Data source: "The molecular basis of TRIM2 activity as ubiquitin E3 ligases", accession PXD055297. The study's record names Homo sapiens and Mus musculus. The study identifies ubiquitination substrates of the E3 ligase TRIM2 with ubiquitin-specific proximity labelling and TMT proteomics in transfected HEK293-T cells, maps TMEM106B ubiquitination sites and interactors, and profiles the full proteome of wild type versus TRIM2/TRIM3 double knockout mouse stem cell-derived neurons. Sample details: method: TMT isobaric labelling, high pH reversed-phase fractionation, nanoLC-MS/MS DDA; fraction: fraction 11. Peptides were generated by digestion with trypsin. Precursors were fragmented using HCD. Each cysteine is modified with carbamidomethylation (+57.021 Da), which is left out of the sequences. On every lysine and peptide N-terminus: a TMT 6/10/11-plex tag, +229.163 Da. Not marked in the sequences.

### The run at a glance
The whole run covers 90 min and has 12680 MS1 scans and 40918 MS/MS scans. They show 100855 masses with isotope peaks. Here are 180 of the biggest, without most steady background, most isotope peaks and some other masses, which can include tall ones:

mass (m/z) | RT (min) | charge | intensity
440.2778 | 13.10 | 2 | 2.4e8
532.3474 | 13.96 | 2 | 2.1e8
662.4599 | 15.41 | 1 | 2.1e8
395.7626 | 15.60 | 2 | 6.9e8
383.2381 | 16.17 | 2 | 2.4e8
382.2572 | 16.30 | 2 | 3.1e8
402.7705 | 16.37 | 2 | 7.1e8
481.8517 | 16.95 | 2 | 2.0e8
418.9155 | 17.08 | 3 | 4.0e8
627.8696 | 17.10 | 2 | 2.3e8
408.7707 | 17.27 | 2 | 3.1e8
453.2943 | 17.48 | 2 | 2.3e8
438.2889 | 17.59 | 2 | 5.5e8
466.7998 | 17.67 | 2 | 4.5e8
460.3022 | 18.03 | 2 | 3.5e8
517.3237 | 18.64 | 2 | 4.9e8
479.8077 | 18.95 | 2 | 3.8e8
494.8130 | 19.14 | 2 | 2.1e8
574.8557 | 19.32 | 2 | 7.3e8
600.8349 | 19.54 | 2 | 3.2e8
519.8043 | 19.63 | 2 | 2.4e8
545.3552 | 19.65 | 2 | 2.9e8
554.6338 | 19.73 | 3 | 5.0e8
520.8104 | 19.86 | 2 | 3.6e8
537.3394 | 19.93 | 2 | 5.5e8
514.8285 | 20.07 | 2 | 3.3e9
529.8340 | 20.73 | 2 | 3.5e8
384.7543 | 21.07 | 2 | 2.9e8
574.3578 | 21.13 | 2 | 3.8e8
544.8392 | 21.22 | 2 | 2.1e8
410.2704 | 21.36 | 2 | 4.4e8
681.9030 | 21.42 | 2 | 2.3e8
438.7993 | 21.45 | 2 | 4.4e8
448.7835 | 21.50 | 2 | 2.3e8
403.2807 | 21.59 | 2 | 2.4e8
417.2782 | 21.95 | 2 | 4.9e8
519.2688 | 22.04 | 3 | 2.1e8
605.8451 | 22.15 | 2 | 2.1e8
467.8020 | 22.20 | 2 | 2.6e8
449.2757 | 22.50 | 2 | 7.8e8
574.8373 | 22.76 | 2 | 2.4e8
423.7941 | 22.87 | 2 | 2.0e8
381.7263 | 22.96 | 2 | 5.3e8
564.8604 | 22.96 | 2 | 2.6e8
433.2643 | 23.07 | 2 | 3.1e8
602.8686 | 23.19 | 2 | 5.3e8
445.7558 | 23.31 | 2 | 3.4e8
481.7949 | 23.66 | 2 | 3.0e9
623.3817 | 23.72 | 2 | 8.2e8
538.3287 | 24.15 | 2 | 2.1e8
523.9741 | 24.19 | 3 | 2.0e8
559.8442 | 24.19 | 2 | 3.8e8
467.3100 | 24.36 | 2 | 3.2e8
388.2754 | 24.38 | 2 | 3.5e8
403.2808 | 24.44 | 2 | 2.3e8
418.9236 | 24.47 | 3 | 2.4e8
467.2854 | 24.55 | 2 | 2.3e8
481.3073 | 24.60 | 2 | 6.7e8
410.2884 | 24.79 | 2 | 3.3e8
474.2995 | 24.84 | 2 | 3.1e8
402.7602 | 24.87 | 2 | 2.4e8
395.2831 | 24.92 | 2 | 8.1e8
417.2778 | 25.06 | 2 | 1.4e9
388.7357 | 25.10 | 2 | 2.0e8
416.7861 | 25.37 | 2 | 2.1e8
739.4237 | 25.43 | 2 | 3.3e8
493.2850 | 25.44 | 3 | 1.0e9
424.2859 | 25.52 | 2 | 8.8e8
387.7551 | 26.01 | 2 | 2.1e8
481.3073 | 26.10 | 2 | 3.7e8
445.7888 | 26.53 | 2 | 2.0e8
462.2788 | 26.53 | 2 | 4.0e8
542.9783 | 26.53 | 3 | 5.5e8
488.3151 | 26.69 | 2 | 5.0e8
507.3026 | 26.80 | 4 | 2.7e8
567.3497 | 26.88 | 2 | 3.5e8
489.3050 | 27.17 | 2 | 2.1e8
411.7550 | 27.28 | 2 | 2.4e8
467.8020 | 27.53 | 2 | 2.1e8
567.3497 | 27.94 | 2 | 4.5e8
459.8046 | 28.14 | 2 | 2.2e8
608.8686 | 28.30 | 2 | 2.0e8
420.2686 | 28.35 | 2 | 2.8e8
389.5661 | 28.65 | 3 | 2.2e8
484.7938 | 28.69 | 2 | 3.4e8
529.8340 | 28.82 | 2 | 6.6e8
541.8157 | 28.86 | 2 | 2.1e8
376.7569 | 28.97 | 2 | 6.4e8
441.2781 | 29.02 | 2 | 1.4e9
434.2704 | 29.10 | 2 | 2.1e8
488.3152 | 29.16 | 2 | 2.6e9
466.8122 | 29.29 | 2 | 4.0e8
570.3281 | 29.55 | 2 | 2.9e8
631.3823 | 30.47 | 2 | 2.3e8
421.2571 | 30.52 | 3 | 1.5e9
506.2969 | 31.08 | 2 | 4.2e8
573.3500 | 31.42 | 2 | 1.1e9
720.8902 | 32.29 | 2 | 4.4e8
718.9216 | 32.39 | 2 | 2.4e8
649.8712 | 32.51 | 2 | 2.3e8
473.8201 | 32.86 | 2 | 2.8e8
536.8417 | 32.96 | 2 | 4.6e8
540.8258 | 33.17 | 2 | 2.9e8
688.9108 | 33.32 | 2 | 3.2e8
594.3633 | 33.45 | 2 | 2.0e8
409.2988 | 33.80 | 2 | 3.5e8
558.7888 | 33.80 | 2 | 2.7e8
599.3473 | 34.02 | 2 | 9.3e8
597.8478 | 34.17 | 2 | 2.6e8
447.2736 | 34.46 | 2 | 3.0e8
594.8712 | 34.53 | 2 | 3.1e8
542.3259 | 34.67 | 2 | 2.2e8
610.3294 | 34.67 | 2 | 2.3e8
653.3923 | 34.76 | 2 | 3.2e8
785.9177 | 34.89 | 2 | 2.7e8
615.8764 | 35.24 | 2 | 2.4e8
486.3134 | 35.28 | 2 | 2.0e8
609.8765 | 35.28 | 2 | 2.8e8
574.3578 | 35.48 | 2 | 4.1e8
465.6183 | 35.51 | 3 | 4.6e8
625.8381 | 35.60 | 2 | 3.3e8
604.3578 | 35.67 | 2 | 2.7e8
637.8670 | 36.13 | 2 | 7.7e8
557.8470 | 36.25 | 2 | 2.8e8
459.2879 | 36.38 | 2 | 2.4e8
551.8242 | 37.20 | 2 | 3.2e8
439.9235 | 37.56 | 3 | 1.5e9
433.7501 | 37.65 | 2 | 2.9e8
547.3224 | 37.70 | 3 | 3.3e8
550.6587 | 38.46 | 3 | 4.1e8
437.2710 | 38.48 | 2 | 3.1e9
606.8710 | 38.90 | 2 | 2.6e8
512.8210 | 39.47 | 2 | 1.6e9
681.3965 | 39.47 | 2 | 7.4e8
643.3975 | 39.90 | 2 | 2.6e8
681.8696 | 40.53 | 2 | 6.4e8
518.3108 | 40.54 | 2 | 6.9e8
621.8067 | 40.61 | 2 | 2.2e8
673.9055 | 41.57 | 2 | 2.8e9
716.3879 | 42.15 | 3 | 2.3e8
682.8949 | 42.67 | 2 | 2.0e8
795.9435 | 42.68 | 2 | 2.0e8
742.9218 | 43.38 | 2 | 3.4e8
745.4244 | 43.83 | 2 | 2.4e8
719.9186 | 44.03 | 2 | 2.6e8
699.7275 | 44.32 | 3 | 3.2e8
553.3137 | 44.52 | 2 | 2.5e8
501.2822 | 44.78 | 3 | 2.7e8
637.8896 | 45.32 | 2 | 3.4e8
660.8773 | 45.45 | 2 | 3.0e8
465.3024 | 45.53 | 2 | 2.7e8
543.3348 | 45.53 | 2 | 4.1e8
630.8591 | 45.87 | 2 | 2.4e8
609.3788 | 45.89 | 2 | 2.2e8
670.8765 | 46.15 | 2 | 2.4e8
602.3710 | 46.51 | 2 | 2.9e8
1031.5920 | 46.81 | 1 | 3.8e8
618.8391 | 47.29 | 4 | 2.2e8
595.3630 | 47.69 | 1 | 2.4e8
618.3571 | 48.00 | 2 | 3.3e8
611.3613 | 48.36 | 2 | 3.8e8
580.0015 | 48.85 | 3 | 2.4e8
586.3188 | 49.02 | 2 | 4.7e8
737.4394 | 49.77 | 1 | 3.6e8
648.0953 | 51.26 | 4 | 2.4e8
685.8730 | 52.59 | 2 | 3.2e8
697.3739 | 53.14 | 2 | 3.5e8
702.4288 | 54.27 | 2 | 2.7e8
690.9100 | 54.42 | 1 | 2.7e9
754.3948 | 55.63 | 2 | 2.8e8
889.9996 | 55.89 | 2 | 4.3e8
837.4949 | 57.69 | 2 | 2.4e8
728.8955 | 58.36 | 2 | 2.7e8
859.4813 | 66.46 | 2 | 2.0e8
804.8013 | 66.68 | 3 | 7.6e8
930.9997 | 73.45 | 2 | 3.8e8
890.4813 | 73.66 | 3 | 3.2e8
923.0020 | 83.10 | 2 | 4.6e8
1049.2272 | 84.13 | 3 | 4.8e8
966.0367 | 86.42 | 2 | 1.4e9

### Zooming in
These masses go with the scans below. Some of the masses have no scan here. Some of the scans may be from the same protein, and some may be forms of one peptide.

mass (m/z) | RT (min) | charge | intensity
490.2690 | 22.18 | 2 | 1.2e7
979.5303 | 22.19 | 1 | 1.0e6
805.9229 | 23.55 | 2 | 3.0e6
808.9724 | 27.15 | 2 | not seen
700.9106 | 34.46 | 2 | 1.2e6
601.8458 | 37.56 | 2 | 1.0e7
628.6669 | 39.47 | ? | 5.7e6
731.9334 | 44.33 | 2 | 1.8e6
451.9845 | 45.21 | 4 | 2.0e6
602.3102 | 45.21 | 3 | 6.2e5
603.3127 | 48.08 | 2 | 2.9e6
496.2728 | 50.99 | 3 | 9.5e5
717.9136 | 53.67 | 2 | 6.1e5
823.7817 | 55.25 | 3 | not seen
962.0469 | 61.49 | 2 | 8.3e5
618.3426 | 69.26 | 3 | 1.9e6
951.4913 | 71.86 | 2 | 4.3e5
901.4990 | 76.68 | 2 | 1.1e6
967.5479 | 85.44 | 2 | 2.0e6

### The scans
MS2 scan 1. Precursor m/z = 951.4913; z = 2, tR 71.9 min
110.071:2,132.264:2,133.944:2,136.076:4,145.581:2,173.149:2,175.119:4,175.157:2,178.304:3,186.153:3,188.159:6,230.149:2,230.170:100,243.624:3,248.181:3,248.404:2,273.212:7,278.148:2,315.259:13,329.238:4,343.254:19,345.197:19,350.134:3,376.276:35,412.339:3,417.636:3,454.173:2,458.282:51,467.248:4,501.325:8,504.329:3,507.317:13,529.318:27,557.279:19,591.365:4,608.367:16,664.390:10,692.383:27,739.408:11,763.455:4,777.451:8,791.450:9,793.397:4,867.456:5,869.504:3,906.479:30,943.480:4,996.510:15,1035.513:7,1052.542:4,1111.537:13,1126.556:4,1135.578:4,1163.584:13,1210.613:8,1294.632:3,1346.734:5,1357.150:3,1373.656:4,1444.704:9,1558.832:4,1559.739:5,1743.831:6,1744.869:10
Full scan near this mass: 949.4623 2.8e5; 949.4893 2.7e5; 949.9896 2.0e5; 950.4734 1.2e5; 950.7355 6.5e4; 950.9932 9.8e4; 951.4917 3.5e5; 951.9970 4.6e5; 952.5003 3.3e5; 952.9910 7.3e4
Top hit: IDAYVDEQMTMK (firm, 99%)
Source protein: Protein FAM193A (Fam193a, Q8CGI1)
Assignments: 376.276 is y1, 507.317 is y2, 608.367 is y3, 739.408 is y4, 867.456 is y5, 996.510 is y6, 1111.537 is y7, 1210.613 is y8, 1373.656 is y9, 1444.704 is y10, 1559.739 is y11, 343.254 is b1, 458.282 is b2, 529.318 is b3, 692.383 is b4, 791.450 is b5, 906.479 is b6, 1035.513 is b7, 1163.584 is b8, 1294.632 is b9, 315.259 is a1, 501.325 is a3, 664.390 is a4, 763.455 is a5, 1135.578 is a8, 350.134 is int(DAY), 136.076 is imm(Y), 230.170 is tag ion

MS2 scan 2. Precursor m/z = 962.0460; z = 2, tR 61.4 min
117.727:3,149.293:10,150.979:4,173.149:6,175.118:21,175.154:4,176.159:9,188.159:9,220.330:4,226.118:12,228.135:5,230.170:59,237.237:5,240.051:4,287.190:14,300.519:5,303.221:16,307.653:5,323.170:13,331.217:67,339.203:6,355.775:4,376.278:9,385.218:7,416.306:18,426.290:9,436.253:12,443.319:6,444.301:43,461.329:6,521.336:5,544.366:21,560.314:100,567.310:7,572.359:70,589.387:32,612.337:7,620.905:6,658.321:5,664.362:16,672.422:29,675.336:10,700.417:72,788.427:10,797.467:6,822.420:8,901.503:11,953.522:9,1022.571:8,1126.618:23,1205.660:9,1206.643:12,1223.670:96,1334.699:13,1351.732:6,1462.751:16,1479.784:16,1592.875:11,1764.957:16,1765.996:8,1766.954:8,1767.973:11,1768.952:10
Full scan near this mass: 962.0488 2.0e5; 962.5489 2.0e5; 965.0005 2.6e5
Top hit: TIQQPPQLIDSANIR (firm, 99%)
Source protein: Histone-lysine N-methyltransferase NSD3 (Nsd3, Q6P2L6)
Assignments: 175.118 is y1, 560.314 is y5, 675.336 is y6, 788.427 is y7, 901.503 is y8, 1126.618 is y10, 1223.670 is y11, 612.337 is y11++, 1351.732 is y12, 1479.784 is y13, 1592.875 is y14, 331.217 is b1, 444.301 is b2, 572.359 is b3, 700.417 is b4, 797.467 is b5, 1022.571 is b7, 385.218 is y3-NH3, 658.321 is y6-NH3, 1205.660 is y11-H2O, 1206.643 is y11-NH3, 1334.699 is y12-NH3, 1462.751 is y13-NH3, 426.290 is b2-H2O, 303.221 is a1, 416.306 is a2, 544.366 is a3, 672.422 is a4, 953.522 is p-NH3++, 226.118 is int(QP), 228.135 is int(NI), 323.170 is int(QPP), 339.203 is int(PQL), 436.253 is int(PPQL), 567.310 is int(PQLID), 664.362 is int(PPQLID), 230.170 is tag ion

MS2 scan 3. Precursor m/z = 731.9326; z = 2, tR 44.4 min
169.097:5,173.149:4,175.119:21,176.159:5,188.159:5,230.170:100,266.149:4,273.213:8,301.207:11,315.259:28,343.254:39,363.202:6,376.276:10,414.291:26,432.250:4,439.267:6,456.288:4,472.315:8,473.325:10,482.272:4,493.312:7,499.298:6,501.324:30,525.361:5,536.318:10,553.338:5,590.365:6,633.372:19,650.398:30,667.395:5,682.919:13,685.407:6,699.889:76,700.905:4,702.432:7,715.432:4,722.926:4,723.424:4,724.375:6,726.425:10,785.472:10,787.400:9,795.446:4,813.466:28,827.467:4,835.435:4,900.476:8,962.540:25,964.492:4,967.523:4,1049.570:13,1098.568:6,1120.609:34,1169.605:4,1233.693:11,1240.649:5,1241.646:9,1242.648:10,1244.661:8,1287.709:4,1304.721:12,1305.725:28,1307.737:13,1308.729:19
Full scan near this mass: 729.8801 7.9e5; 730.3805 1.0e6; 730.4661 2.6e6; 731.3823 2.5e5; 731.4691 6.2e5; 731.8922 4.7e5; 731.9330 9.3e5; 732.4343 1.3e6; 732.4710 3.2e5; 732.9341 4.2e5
Top hit: IASPSQPPPALR (firm, 99%)
Source protein: E3 ubiquitin-protein ligase UHRF1 (Uhrf1, Q8VDF2)
Assignments: 175.119 is y1, 456.288 is y4, 650.398 is y6, 962.540 is y9, 1049.570 is y10, 1120.609 is y11, 343.254 is b1, 414.291 is b2, 501.324 is b3, 685.407 is b5, 813.466 is b6, 439.267 is y4-NH3, 536.318 is y5-NH3, 633.372 is y6-NH3, 667.395 is b5-H2O, 315.259 is a1, 473.325 is a3, 785.472 is a6, 722.926 is p-H2O++, 723.424 is p-NH3++, 169.097 is int(PA), 266.149 is int(PPA), 363.202 is int(PPPA), 230.170 is tag ion

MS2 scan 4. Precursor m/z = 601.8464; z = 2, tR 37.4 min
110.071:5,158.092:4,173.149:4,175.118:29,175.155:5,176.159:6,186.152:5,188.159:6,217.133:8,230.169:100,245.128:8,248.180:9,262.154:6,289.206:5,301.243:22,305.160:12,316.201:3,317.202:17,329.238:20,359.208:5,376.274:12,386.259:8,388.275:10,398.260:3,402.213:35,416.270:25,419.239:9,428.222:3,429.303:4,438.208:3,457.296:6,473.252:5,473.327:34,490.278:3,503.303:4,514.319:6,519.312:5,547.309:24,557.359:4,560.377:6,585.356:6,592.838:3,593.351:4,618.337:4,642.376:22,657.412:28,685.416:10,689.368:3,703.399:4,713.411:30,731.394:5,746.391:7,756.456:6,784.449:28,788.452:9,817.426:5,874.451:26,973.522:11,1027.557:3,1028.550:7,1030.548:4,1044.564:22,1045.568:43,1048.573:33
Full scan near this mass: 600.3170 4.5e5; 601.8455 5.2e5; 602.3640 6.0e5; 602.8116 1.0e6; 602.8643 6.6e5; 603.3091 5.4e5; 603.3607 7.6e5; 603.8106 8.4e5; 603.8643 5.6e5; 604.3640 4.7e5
Top hit: VGAGAGAAPFR (firm, 99%)
Source protein: RNA-binding protein 15 (Rbm15, Q0VBL3)
Assignments: 175.118 is y1, 419.239 is y3, 490.278 is y4, 618.337 is y6, 689.368 is y7, 746.391 is y8, 817.426 is y9, 874.451 is y10, 329.238 is b1, 386.259 is b2, 457.296 is b3, 514.319 is b4, 585.356 is b5, 642.376 is b6, 713.411 is b7, 784.449 is b8, 158.092 is y1-NH3, 305.160 is y2-NH3, 402.213 is y3-NH3, 473.252 is y4-NH3, 301.243 is a1, 429.303 is a3, 557.359 is a5, 685.416 is a7, 756.456 is a8, 592.838 is p-H2O++, 230.169 is tag ion

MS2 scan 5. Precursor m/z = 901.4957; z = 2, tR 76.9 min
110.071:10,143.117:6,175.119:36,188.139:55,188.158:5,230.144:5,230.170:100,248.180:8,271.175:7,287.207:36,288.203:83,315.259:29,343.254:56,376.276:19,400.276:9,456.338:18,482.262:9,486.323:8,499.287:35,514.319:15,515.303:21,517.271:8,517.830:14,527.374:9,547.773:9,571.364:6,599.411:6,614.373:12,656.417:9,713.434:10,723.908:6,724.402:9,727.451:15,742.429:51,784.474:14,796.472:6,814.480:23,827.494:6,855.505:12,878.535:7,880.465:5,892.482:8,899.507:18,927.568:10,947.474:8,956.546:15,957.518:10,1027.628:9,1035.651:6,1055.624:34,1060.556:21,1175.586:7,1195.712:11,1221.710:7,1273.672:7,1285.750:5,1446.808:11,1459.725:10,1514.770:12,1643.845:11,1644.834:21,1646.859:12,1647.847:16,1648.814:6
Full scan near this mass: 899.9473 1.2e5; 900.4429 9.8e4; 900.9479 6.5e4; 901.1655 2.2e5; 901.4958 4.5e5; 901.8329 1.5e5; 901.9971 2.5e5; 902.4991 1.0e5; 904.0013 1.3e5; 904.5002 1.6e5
Top hit: LGNLDITVTENDLR (firm, 99%)
Source protein: RNA-binding protein 15 (Rbm15, Q0VBL3)
Assignments: 175.119 is y1, 288.203 is y2, 517.271 is y4, 947.474 is y8, 1060.556 is y9, 1175.586 is y10, 1459.725 is y13, 343.254 is b1, 400.276 is b2, 514.319 is b3, 742.429 is b5, 855.505 is b6, 956.546 is b7, 1055.624 is b8, 1514.770 is b12, 271.175 is y2-NH3, 315.259 is a1, 486.323 is a3, 1027.628 is a8, 892.482 is p-H2O++, 230.170 is tag ion

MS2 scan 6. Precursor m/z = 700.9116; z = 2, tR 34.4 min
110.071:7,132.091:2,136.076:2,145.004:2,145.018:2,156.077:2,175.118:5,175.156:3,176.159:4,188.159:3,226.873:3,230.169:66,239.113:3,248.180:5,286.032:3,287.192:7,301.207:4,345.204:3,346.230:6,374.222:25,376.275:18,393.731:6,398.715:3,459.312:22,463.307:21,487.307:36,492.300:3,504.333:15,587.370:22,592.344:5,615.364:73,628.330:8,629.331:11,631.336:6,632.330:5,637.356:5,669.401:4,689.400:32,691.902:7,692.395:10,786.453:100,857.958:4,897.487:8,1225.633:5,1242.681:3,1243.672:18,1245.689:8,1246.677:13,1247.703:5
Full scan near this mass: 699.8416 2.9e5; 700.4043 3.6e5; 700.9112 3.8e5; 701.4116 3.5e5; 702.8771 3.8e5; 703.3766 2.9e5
Top hit: GSLQPPESK (firm, 99%)
Source protein: Amyloid beta precursor like protein 1 (Aplp1, Q03157)
Assignments: 376.275 is y1, 463.307 is y2, 592.344 is y3, 689.400 is y4, 345.204 is y4++, 786.453 is y5, 393.731 is y5++, 287.192 is b1, 374.222 is b2, 487.307 is b3, 615.364 is b4, 897.487 is y6-NH3, 346.230 is a2, 459.312 is a3, 587.370 is a4, 691.902 is p-H2O++, 692.395 is p-NH3++, 230.169 is tag ion

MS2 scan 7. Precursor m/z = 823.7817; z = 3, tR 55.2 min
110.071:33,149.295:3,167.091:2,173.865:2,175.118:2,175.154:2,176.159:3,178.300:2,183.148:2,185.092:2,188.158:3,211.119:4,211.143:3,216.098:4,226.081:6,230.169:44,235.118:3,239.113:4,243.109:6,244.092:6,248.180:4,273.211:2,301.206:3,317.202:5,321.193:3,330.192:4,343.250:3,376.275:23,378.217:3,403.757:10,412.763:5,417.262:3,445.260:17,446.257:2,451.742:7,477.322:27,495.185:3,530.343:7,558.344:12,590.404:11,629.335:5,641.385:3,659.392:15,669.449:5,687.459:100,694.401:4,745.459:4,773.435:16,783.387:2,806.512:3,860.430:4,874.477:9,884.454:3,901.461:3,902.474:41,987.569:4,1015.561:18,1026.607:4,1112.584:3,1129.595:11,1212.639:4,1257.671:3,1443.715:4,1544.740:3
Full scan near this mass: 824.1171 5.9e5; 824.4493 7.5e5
Top hit: SQLTNEINQADTTHPLTK (firm, 99%)
Source protein: Exportin-7 (Xpo7, Q9EPK7)
Assignments: 376.275 is y1, 477.322 is y2, 590.404 is y3, 687.459 is y4, 412.763 is y5++, 1026.607 is y7, 317.202 is b1, 445.260 is b2, 558.344 is b3, 659.392 is b4, 773.435 is b5, 902.474 is b6, 1015.561 is b7, 1129.595 is b8, 1257.671 is b9, 1443.715 is b11, 669.449 is y4-H2O, 806.512 is y5-H2O, 403.757 is y5-H2O++, 641.385 is b4-H2O, 1112.584 is b8-NH3, 417.262 is a2, 874.477 is a6, 987.569 is a7, 183.148 is int(PL-CO), 211.119 is int(TH-CO), 211.143 is int(PL), 216.098 is int(TN), 226.081 is int(NE-H2O), 235.118 is int(HP), 239.113 is int(TH), 243.109 is int(NQ), 244.092 is int(NE), 110.071 is imm(H), 230.169 is tag ion

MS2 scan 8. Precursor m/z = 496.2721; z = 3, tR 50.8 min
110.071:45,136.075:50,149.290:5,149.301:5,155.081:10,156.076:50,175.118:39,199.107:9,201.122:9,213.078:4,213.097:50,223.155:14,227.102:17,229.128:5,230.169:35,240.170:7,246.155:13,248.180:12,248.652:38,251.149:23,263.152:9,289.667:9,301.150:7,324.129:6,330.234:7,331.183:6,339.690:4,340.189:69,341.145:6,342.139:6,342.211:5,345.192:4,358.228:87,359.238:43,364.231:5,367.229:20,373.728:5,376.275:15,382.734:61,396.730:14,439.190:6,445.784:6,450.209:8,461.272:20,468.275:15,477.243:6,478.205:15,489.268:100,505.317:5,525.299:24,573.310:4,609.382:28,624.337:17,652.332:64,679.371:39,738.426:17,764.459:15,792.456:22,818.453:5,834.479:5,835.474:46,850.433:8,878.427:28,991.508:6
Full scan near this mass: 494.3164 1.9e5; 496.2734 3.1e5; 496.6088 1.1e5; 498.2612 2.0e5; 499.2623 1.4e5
Top hit: QMYPELHIAR (firm, 99%)
Source protein: Amyloid beta precursor like protein 1 (Aplp1, Q03157)
Assignments: 175.118 is y1, 246.155 is y2, 359.238 is y3, 248.652 is y4++, 609.382 is y5, 738.426 is y6, 835.474 is y7, 358.228 is b1, 489.268 is b2, 652.332 is b3, 878.427 is b5, 991.508 is b6, 229.128 is y2-NH3, 342.211 is y3-NH3, 818.453 is y7-NH3, 330.234 is a1, 461.272 is a2, 624.337 is a3, 850.433 is a5, 199.107 is int(PE-CO), 223.155 is int(LH-CO), 227.102 is int(PE), 251.149 is int(LH), 364.231 is int(LHI), 477.243 is int(PELH), 110.071 is imm(H), 136.075 is imm(Y), 230.169 is tag ion

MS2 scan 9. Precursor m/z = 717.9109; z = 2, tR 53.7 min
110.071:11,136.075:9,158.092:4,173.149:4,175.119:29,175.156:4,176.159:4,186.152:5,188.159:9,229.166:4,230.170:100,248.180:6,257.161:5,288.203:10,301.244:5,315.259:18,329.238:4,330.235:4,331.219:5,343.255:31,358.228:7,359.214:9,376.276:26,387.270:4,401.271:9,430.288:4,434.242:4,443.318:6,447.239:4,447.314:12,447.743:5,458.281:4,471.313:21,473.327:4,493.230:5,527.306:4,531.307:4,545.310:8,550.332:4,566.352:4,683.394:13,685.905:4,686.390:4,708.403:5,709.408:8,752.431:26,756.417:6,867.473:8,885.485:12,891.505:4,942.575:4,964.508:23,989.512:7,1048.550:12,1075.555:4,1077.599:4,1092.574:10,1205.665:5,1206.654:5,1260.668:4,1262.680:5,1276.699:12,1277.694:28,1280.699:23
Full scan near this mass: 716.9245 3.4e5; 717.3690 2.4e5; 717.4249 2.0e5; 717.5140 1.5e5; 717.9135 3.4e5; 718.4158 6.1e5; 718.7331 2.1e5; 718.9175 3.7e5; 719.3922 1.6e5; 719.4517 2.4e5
Top hit: LQPDTTYIVR (firm, 99%)
Source protein: Ephrin type-A receptor 1 (Epha1, Q60750)
Assignments: 175.119 is y1, 387.270 is y3, 550.332 is y4, 752.431 is y6, 964.508 is y8, 1092.574 is y9, 343.255 is b1, 471.313 is b2, 683.394 is b4, 885.485 is b6, 1048.550 is b7, 158.092 is y1-NH3, 257.161 is y2-NH3, 315.259 is a1, 443.318 is a2, 136.075 is imm(Y), 230.170 is tag ion

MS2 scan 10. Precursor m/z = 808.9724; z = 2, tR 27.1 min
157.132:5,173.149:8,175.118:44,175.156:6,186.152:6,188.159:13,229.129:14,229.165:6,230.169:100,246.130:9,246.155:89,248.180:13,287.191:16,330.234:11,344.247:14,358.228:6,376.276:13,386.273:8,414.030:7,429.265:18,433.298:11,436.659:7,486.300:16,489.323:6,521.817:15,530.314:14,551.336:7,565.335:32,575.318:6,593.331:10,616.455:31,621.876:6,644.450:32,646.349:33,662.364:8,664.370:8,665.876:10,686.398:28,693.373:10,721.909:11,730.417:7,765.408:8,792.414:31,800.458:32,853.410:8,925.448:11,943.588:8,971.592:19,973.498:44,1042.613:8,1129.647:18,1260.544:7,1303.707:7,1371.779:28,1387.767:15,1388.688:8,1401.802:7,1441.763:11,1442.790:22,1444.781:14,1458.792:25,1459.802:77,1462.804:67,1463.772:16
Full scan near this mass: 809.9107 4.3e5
Top hit: GKPTEASIEAR (firm, 99%)
Source protein: Protein SDA1 homolog (Sdad1, Q80UZ2)
Assignments: 175.118 is y1, 246.155 is y2, 575.318 is y5, 646.349 is y6, 973.498 is y9, 665.876 is y10++, 287.191 is b1, 644.450 is b2, 971.592 is b5, 486.300 is b5++, 1042.613 is b6, 521.817 is b6++, 1129.647 is b7, 565.335 is b7++, 621.876 is b8++, 1371.779 is b9, 686.398 is b9++, 721.909 is b10++, 229.129 is y2-NH3, 616.455 is a2, 800.458 is p-NH3++, 230.169 is tag ion

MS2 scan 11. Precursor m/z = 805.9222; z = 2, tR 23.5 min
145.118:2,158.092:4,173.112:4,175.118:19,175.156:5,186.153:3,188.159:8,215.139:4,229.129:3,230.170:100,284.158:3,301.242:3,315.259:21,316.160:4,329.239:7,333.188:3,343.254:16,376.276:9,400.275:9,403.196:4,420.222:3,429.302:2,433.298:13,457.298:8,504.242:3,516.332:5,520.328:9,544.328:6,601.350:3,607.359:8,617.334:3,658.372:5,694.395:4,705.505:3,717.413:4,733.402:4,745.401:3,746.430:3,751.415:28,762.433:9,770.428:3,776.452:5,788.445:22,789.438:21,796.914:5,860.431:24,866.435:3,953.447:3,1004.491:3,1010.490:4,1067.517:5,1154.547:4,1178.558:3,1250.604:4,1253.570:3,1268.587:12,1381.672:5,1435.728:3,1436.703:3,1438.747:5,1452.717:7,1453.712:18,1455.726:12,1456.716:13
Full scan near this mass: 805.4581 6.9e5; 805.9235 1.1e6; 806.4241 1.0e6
Top hit: LGGSGGSN(+0.98)GSSSGK (firm, 99%)
Source protein: RNA-binding protein 15 (Rbm15, Q0VBL3)
Assignments: 376.276 is y1, 433.298 is y2, 520.328 is y3, 607.359 is y4, 694.395 is y5, 751.415 is y6, 866.435 is y7, 1010.490 is y9, 1067.517 is y10, 1154.547 is y11, 1268.587 is y13, 343.254 is b1, 400.275 is b2, 457.298 is b3, 544.328 is b4, 601.350 is b5, 658.372 is b6, 745.401 is b7, 860.431 is b8, 1004.491 is b10, 1178.558 is b12, 733.402 is y6-H2O, 315.259 is a1, 429.302 is a3, 516.332 is a4, 717.413 is a7, 796.914 is p-H2O++, 230.170 is tag ion

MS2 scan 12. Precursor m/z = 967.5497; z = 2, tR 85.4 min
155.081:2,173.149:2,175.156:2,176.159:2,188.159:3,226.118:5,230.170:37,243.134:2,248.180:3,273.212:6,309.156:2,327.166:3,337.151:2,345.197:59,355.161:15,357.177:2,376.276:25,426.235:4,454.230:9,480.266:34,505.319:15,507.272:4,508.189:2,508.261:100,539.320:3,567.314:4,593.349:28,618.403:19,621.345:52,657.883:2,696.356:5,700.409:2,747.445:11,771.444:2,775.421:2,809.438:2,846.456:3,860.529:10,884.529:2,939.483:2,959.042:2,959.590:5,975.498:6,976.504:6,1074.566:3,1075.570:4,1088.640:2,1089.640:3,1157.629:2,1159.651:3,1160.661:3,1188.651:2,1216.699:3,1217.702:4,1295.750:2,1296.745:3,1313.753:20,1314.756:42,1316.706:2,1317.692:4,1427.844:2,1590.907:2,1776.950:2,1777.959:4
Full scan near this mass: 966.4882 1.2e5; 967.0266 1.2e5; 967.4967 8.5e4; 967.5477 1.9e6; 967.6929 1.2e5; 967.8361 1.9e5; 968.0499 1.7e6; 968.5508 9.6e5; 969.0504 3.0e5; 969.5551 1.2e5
Top hit: DYIPGAEVLELEK (firm, 99%)
Source protein: Protein SDA1 homolog (Sdad1, Q80UZ2)
Assignments: 376.276 is y1, 505.319 is y2, 618.403 is y3, 747.445 is y4, 860.529 is y5, 959.590 is y6, 1088.640 is y7, 1216.699 is y9, 1313.753 is y10, 345.197 is b1, 508.261 is b2, 621.345 is b3, 775.421 is b5, 846.456 is b6, 975.498 is b7, 1074.566 is b8, 1316.706 is b10, 1295.750 is y10-H2O, 480.266 is a2, 593.349 is a3, 959.042 is p-NH3++, 155.081 is int(PG), 226.118 is int(PGA), 243.134 is int(LE), 355.161 is int(PGAE), 357.177 is int(GAEV), 454.230 is int(PGAEV), 567.314 is int(PGAEVL), 230.170 is tag ion, 976.504 is b7 isotope, 1075.570 is b8 isotope, 1089.640 is y7 isotope, 1217.702 is y9 isotope

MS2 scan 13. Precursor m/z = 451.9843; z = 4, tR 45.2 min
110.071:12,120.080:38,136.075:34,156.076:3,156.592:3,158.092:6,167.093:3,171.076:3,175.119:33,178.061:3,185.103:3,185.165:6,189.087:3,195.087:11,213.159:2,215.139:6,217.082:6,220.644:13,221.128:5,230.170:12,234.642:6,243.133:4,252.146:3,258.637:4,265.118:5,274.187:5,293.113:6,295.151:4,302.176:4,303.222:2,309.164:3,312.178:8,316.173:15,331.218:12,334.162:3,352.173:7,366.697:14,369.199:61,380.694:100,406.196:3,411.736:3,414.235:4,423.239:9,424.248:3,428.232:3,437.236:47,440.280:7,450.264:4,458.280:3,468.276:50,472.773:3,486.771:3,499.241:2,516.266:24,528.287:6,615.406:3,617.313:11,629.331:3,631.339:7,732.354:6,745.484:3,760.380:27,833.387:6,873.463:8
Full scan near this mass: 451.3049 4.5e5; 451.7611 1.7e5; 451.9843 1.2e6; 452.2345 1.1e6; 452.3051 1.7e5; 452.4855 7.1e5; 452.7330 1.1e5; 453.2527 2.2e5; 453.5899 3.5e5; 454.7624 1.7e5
Top hit: THYELVTDTFGHR (firm, 99%)
Source protein: RNA-binding protein 15 (Rbm15, Q0VBL3)
Assignments: 175.119 is y1, 312.178 is y2, 156.592 is y2++, 369.199 is y3, 185.103 is y3++, 516.266 is y4, 258.637 is y4++, 617.313 is y5, 309.164 is y5++, 833.387 is y7, 331.218 is b1, 468.276 is b2, 234.642 is b2++, 631.339 is b3, 316.173 is b3++, 760.380 is b4, 380.694 is b4++, 873.463 is b5, 437.236 is b5++, 486.771 is b6++, 158.092 is y1-NH3, 295.151 is y2-NH3, 352.173 is y3-NH3, 499.241 is y4-NH3, 450.264 is b2-H2O, 428.232 is b5-H2O++, 528.287 is b7-H2O++, 303.222 is a1, 440.280 is a2, 167.093 is int(GH-CO), 185.165 is int(LV-CO), 189.087 is int(TD-CO), 195.087 is int(GH), 213.159 is int(LV), 215.139 is int(EL-CO), 217.082 is int(TD), 243.133 is int(EL), 265.118 is int(YE-CO), 293.113 is int(YE), 406.196 is int(YEL), 110.071 is imm(H), 120.080 is imm(F), 136.075 is imm(Y), 230.170 is tag ion

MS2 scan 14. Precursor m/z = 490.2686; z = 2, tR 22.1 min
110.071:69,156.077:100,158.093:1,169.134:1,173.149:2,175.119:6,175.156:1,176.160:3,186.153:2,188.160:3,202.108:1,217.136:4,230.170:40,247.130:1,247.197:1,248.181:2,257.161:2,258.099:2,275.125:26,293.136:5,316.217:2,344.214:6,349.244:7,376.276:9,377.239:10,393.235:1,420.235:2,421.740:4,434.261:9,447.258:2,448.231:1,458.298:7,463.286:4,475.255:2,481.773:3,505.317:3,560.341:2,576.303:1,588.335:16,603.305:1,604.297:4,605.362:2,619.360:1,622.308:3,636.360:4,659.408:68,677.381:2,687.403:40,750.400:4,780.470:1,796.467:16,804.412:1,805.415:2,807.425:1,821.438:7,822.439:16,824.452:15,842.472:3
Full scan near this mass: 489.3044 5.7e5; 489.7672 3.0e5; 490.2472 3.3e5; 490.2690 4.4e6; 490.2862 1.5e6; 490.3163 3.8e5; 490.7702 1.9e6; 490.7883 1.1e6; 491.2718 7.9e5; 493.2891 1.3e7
Top hit: FGGPVHH (good, 95%)
Source protein: ELAV-like protein 1 (Elavl1, P70372)
Assignments: 156.077 is y1, 293.136 is y2, 603.305 is y6, 377.239 is b1, 434.261 is b2, 588.335 is b4, 687.403 is b5, 275.125 is y2-H2O, 349.244 is a1, 463.286 is a3, 560.341 is a4, 659.408 is a5, 110.071 is imm(H), 230.170 is tag ion

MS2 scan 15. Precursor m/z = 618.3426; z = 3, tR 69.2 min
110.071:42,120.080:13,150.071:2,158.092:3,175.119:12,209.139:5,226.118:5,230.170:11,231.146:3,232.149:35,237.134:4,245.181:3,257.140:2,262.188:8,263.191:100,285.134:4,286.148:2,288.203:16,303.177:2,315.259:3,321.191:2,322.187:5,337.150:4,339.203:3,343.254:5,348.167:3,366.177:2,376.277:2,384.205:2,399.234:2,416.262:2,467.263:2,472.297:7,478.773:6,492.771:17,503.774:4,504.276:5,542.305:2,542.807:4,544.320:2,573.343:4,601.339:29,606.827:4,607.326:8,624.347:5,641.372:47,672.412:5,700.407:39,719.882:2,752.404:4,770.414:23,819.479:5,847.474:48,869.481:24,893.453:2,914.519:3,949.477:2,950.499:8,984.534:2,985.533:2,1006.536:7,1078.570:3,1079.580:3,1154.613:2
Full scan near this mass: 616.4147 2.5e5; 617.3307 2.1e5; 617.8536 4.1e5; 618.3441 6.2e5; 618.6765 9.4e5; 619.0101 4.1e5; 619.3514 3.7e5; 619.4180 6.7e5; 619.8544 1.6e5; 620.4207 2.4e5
Top hit: IEEVFHVEPQLQR (firm, 99%)
Source protein: E3 ubiquitin-protein ligase UHRF1 (Uhrf1, Q8VDF2)
Assignments: 175.119 is y1, 303.177 is y2, 416.262 is y3, 544.320 is y4, 641.372 is y5, 321.191 is y5++, 770.414 is y6, 869.481 is y7, 1006.536 is y8, 503.774 is y8++, 343.254 is b1, 472.297 is b2, 601.339 is b3, 700.407 is b4, 847.474 is b5, 984.534 is b6, 492.771 is b6++, 542.305 is b7++, 606.827 is b8++, 158.092 is y1-NH3, 286.148 is y2-NH3, 399.234 is y3-NH3, 624.347 is y5-NH3, 752.404 is y6-H2O, 315.259 is a1, 573.343 is a3, 672.412 is a4, 819.479 is a5, 209.139 is int(HV-CO), 226.118 is int(PQ), 237.134 is int(HV), 257.140 is int(FH-CO), 285.134 is int(FH), 339.203 is int(PQL), 348.167 is int(HVE-H2O), 366.177 is int(HVE), 384.205 is int(VFH), 467.263 is int(PQLQ), 110.071 is imm(H), 120.080 is imm(F), 230.170 is tag ion, 504.276 is y8++ isotope, 985.533 is b6 isotope

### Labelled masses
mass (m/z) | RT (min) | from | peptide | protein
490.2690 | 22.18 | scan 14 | FGGPVHH | Elavl1
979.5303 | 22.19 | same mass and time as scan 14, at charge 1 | FGGPVHH | Elavl1
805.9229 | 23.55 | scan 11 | LGGSGGSN(+0.98)GSSSGK | Rbm15
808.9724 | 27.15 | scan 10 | GKPTEASIEAR | Sdad1
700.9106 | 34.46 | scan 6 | GSLQPPESK | Aplp1
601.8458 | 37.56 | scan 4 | VGAGAGAAPFR | Rbm15
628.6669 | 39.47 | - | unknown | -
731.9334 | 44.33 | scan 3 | IASPSQPPPALR | Uhrf1
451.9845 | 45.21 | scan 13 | THYELVTDTFGHR | Rbm15
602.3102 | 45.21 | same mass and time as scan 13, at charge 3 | THYELVTDTFGHR | Rbm15
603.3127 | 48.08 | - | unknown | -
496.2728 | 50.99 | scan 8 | QMYPELHIAR | Aplp1
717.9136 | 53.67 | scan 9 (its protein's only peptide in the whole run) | LQPDTTYIVR | Epha1 (rests on one peptide)
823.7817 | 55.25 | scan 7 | SQLTNEINQADTTHPLTK | Xpo7
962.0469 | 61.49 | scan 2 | TIQQPPQLIDSANIR | Nsd3
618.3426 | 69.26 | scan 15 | IEEVFHVEPQLQR | Uhrf1
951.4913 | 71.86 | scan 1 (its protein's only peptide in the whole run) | IDAYVDEQMTMK | Fam193a (rests on one peptide)
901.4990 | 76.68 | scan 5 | LGNLDITVTENDLR | Rbm15
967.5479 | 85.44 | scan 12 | DYIPGAEVLELEK | Sdad1

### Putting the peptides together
- Scans 3 and 15: 2 peptides of E3 ubiquitin-protein ligase UHRF1 (Uhrf1, Q8VDF2). These scans cover residues 32-44 and 287-298 of its 782 residues.
- Scans 4, 5, 11 and 13: 4 peptides of RNA-binding protein 15 (Rbm15, Q0VBL3). These scans cover residues 74-87, 348-358, 377-390 and 543-555 of its 962 residues.
- Scans 6 and 8: 2 peptides of Amyloid beta precursor like protein 1 (Aplp1, Q03157). These scans cover residues 97-106 and 512-520 of its 654 residues.
- Scans 10 and 12: 2 peptides of Protein SDA1 homolog (Sdad1, Q80UZ2). These scans cover residues 453-463 and 474-486 of its 687 residues.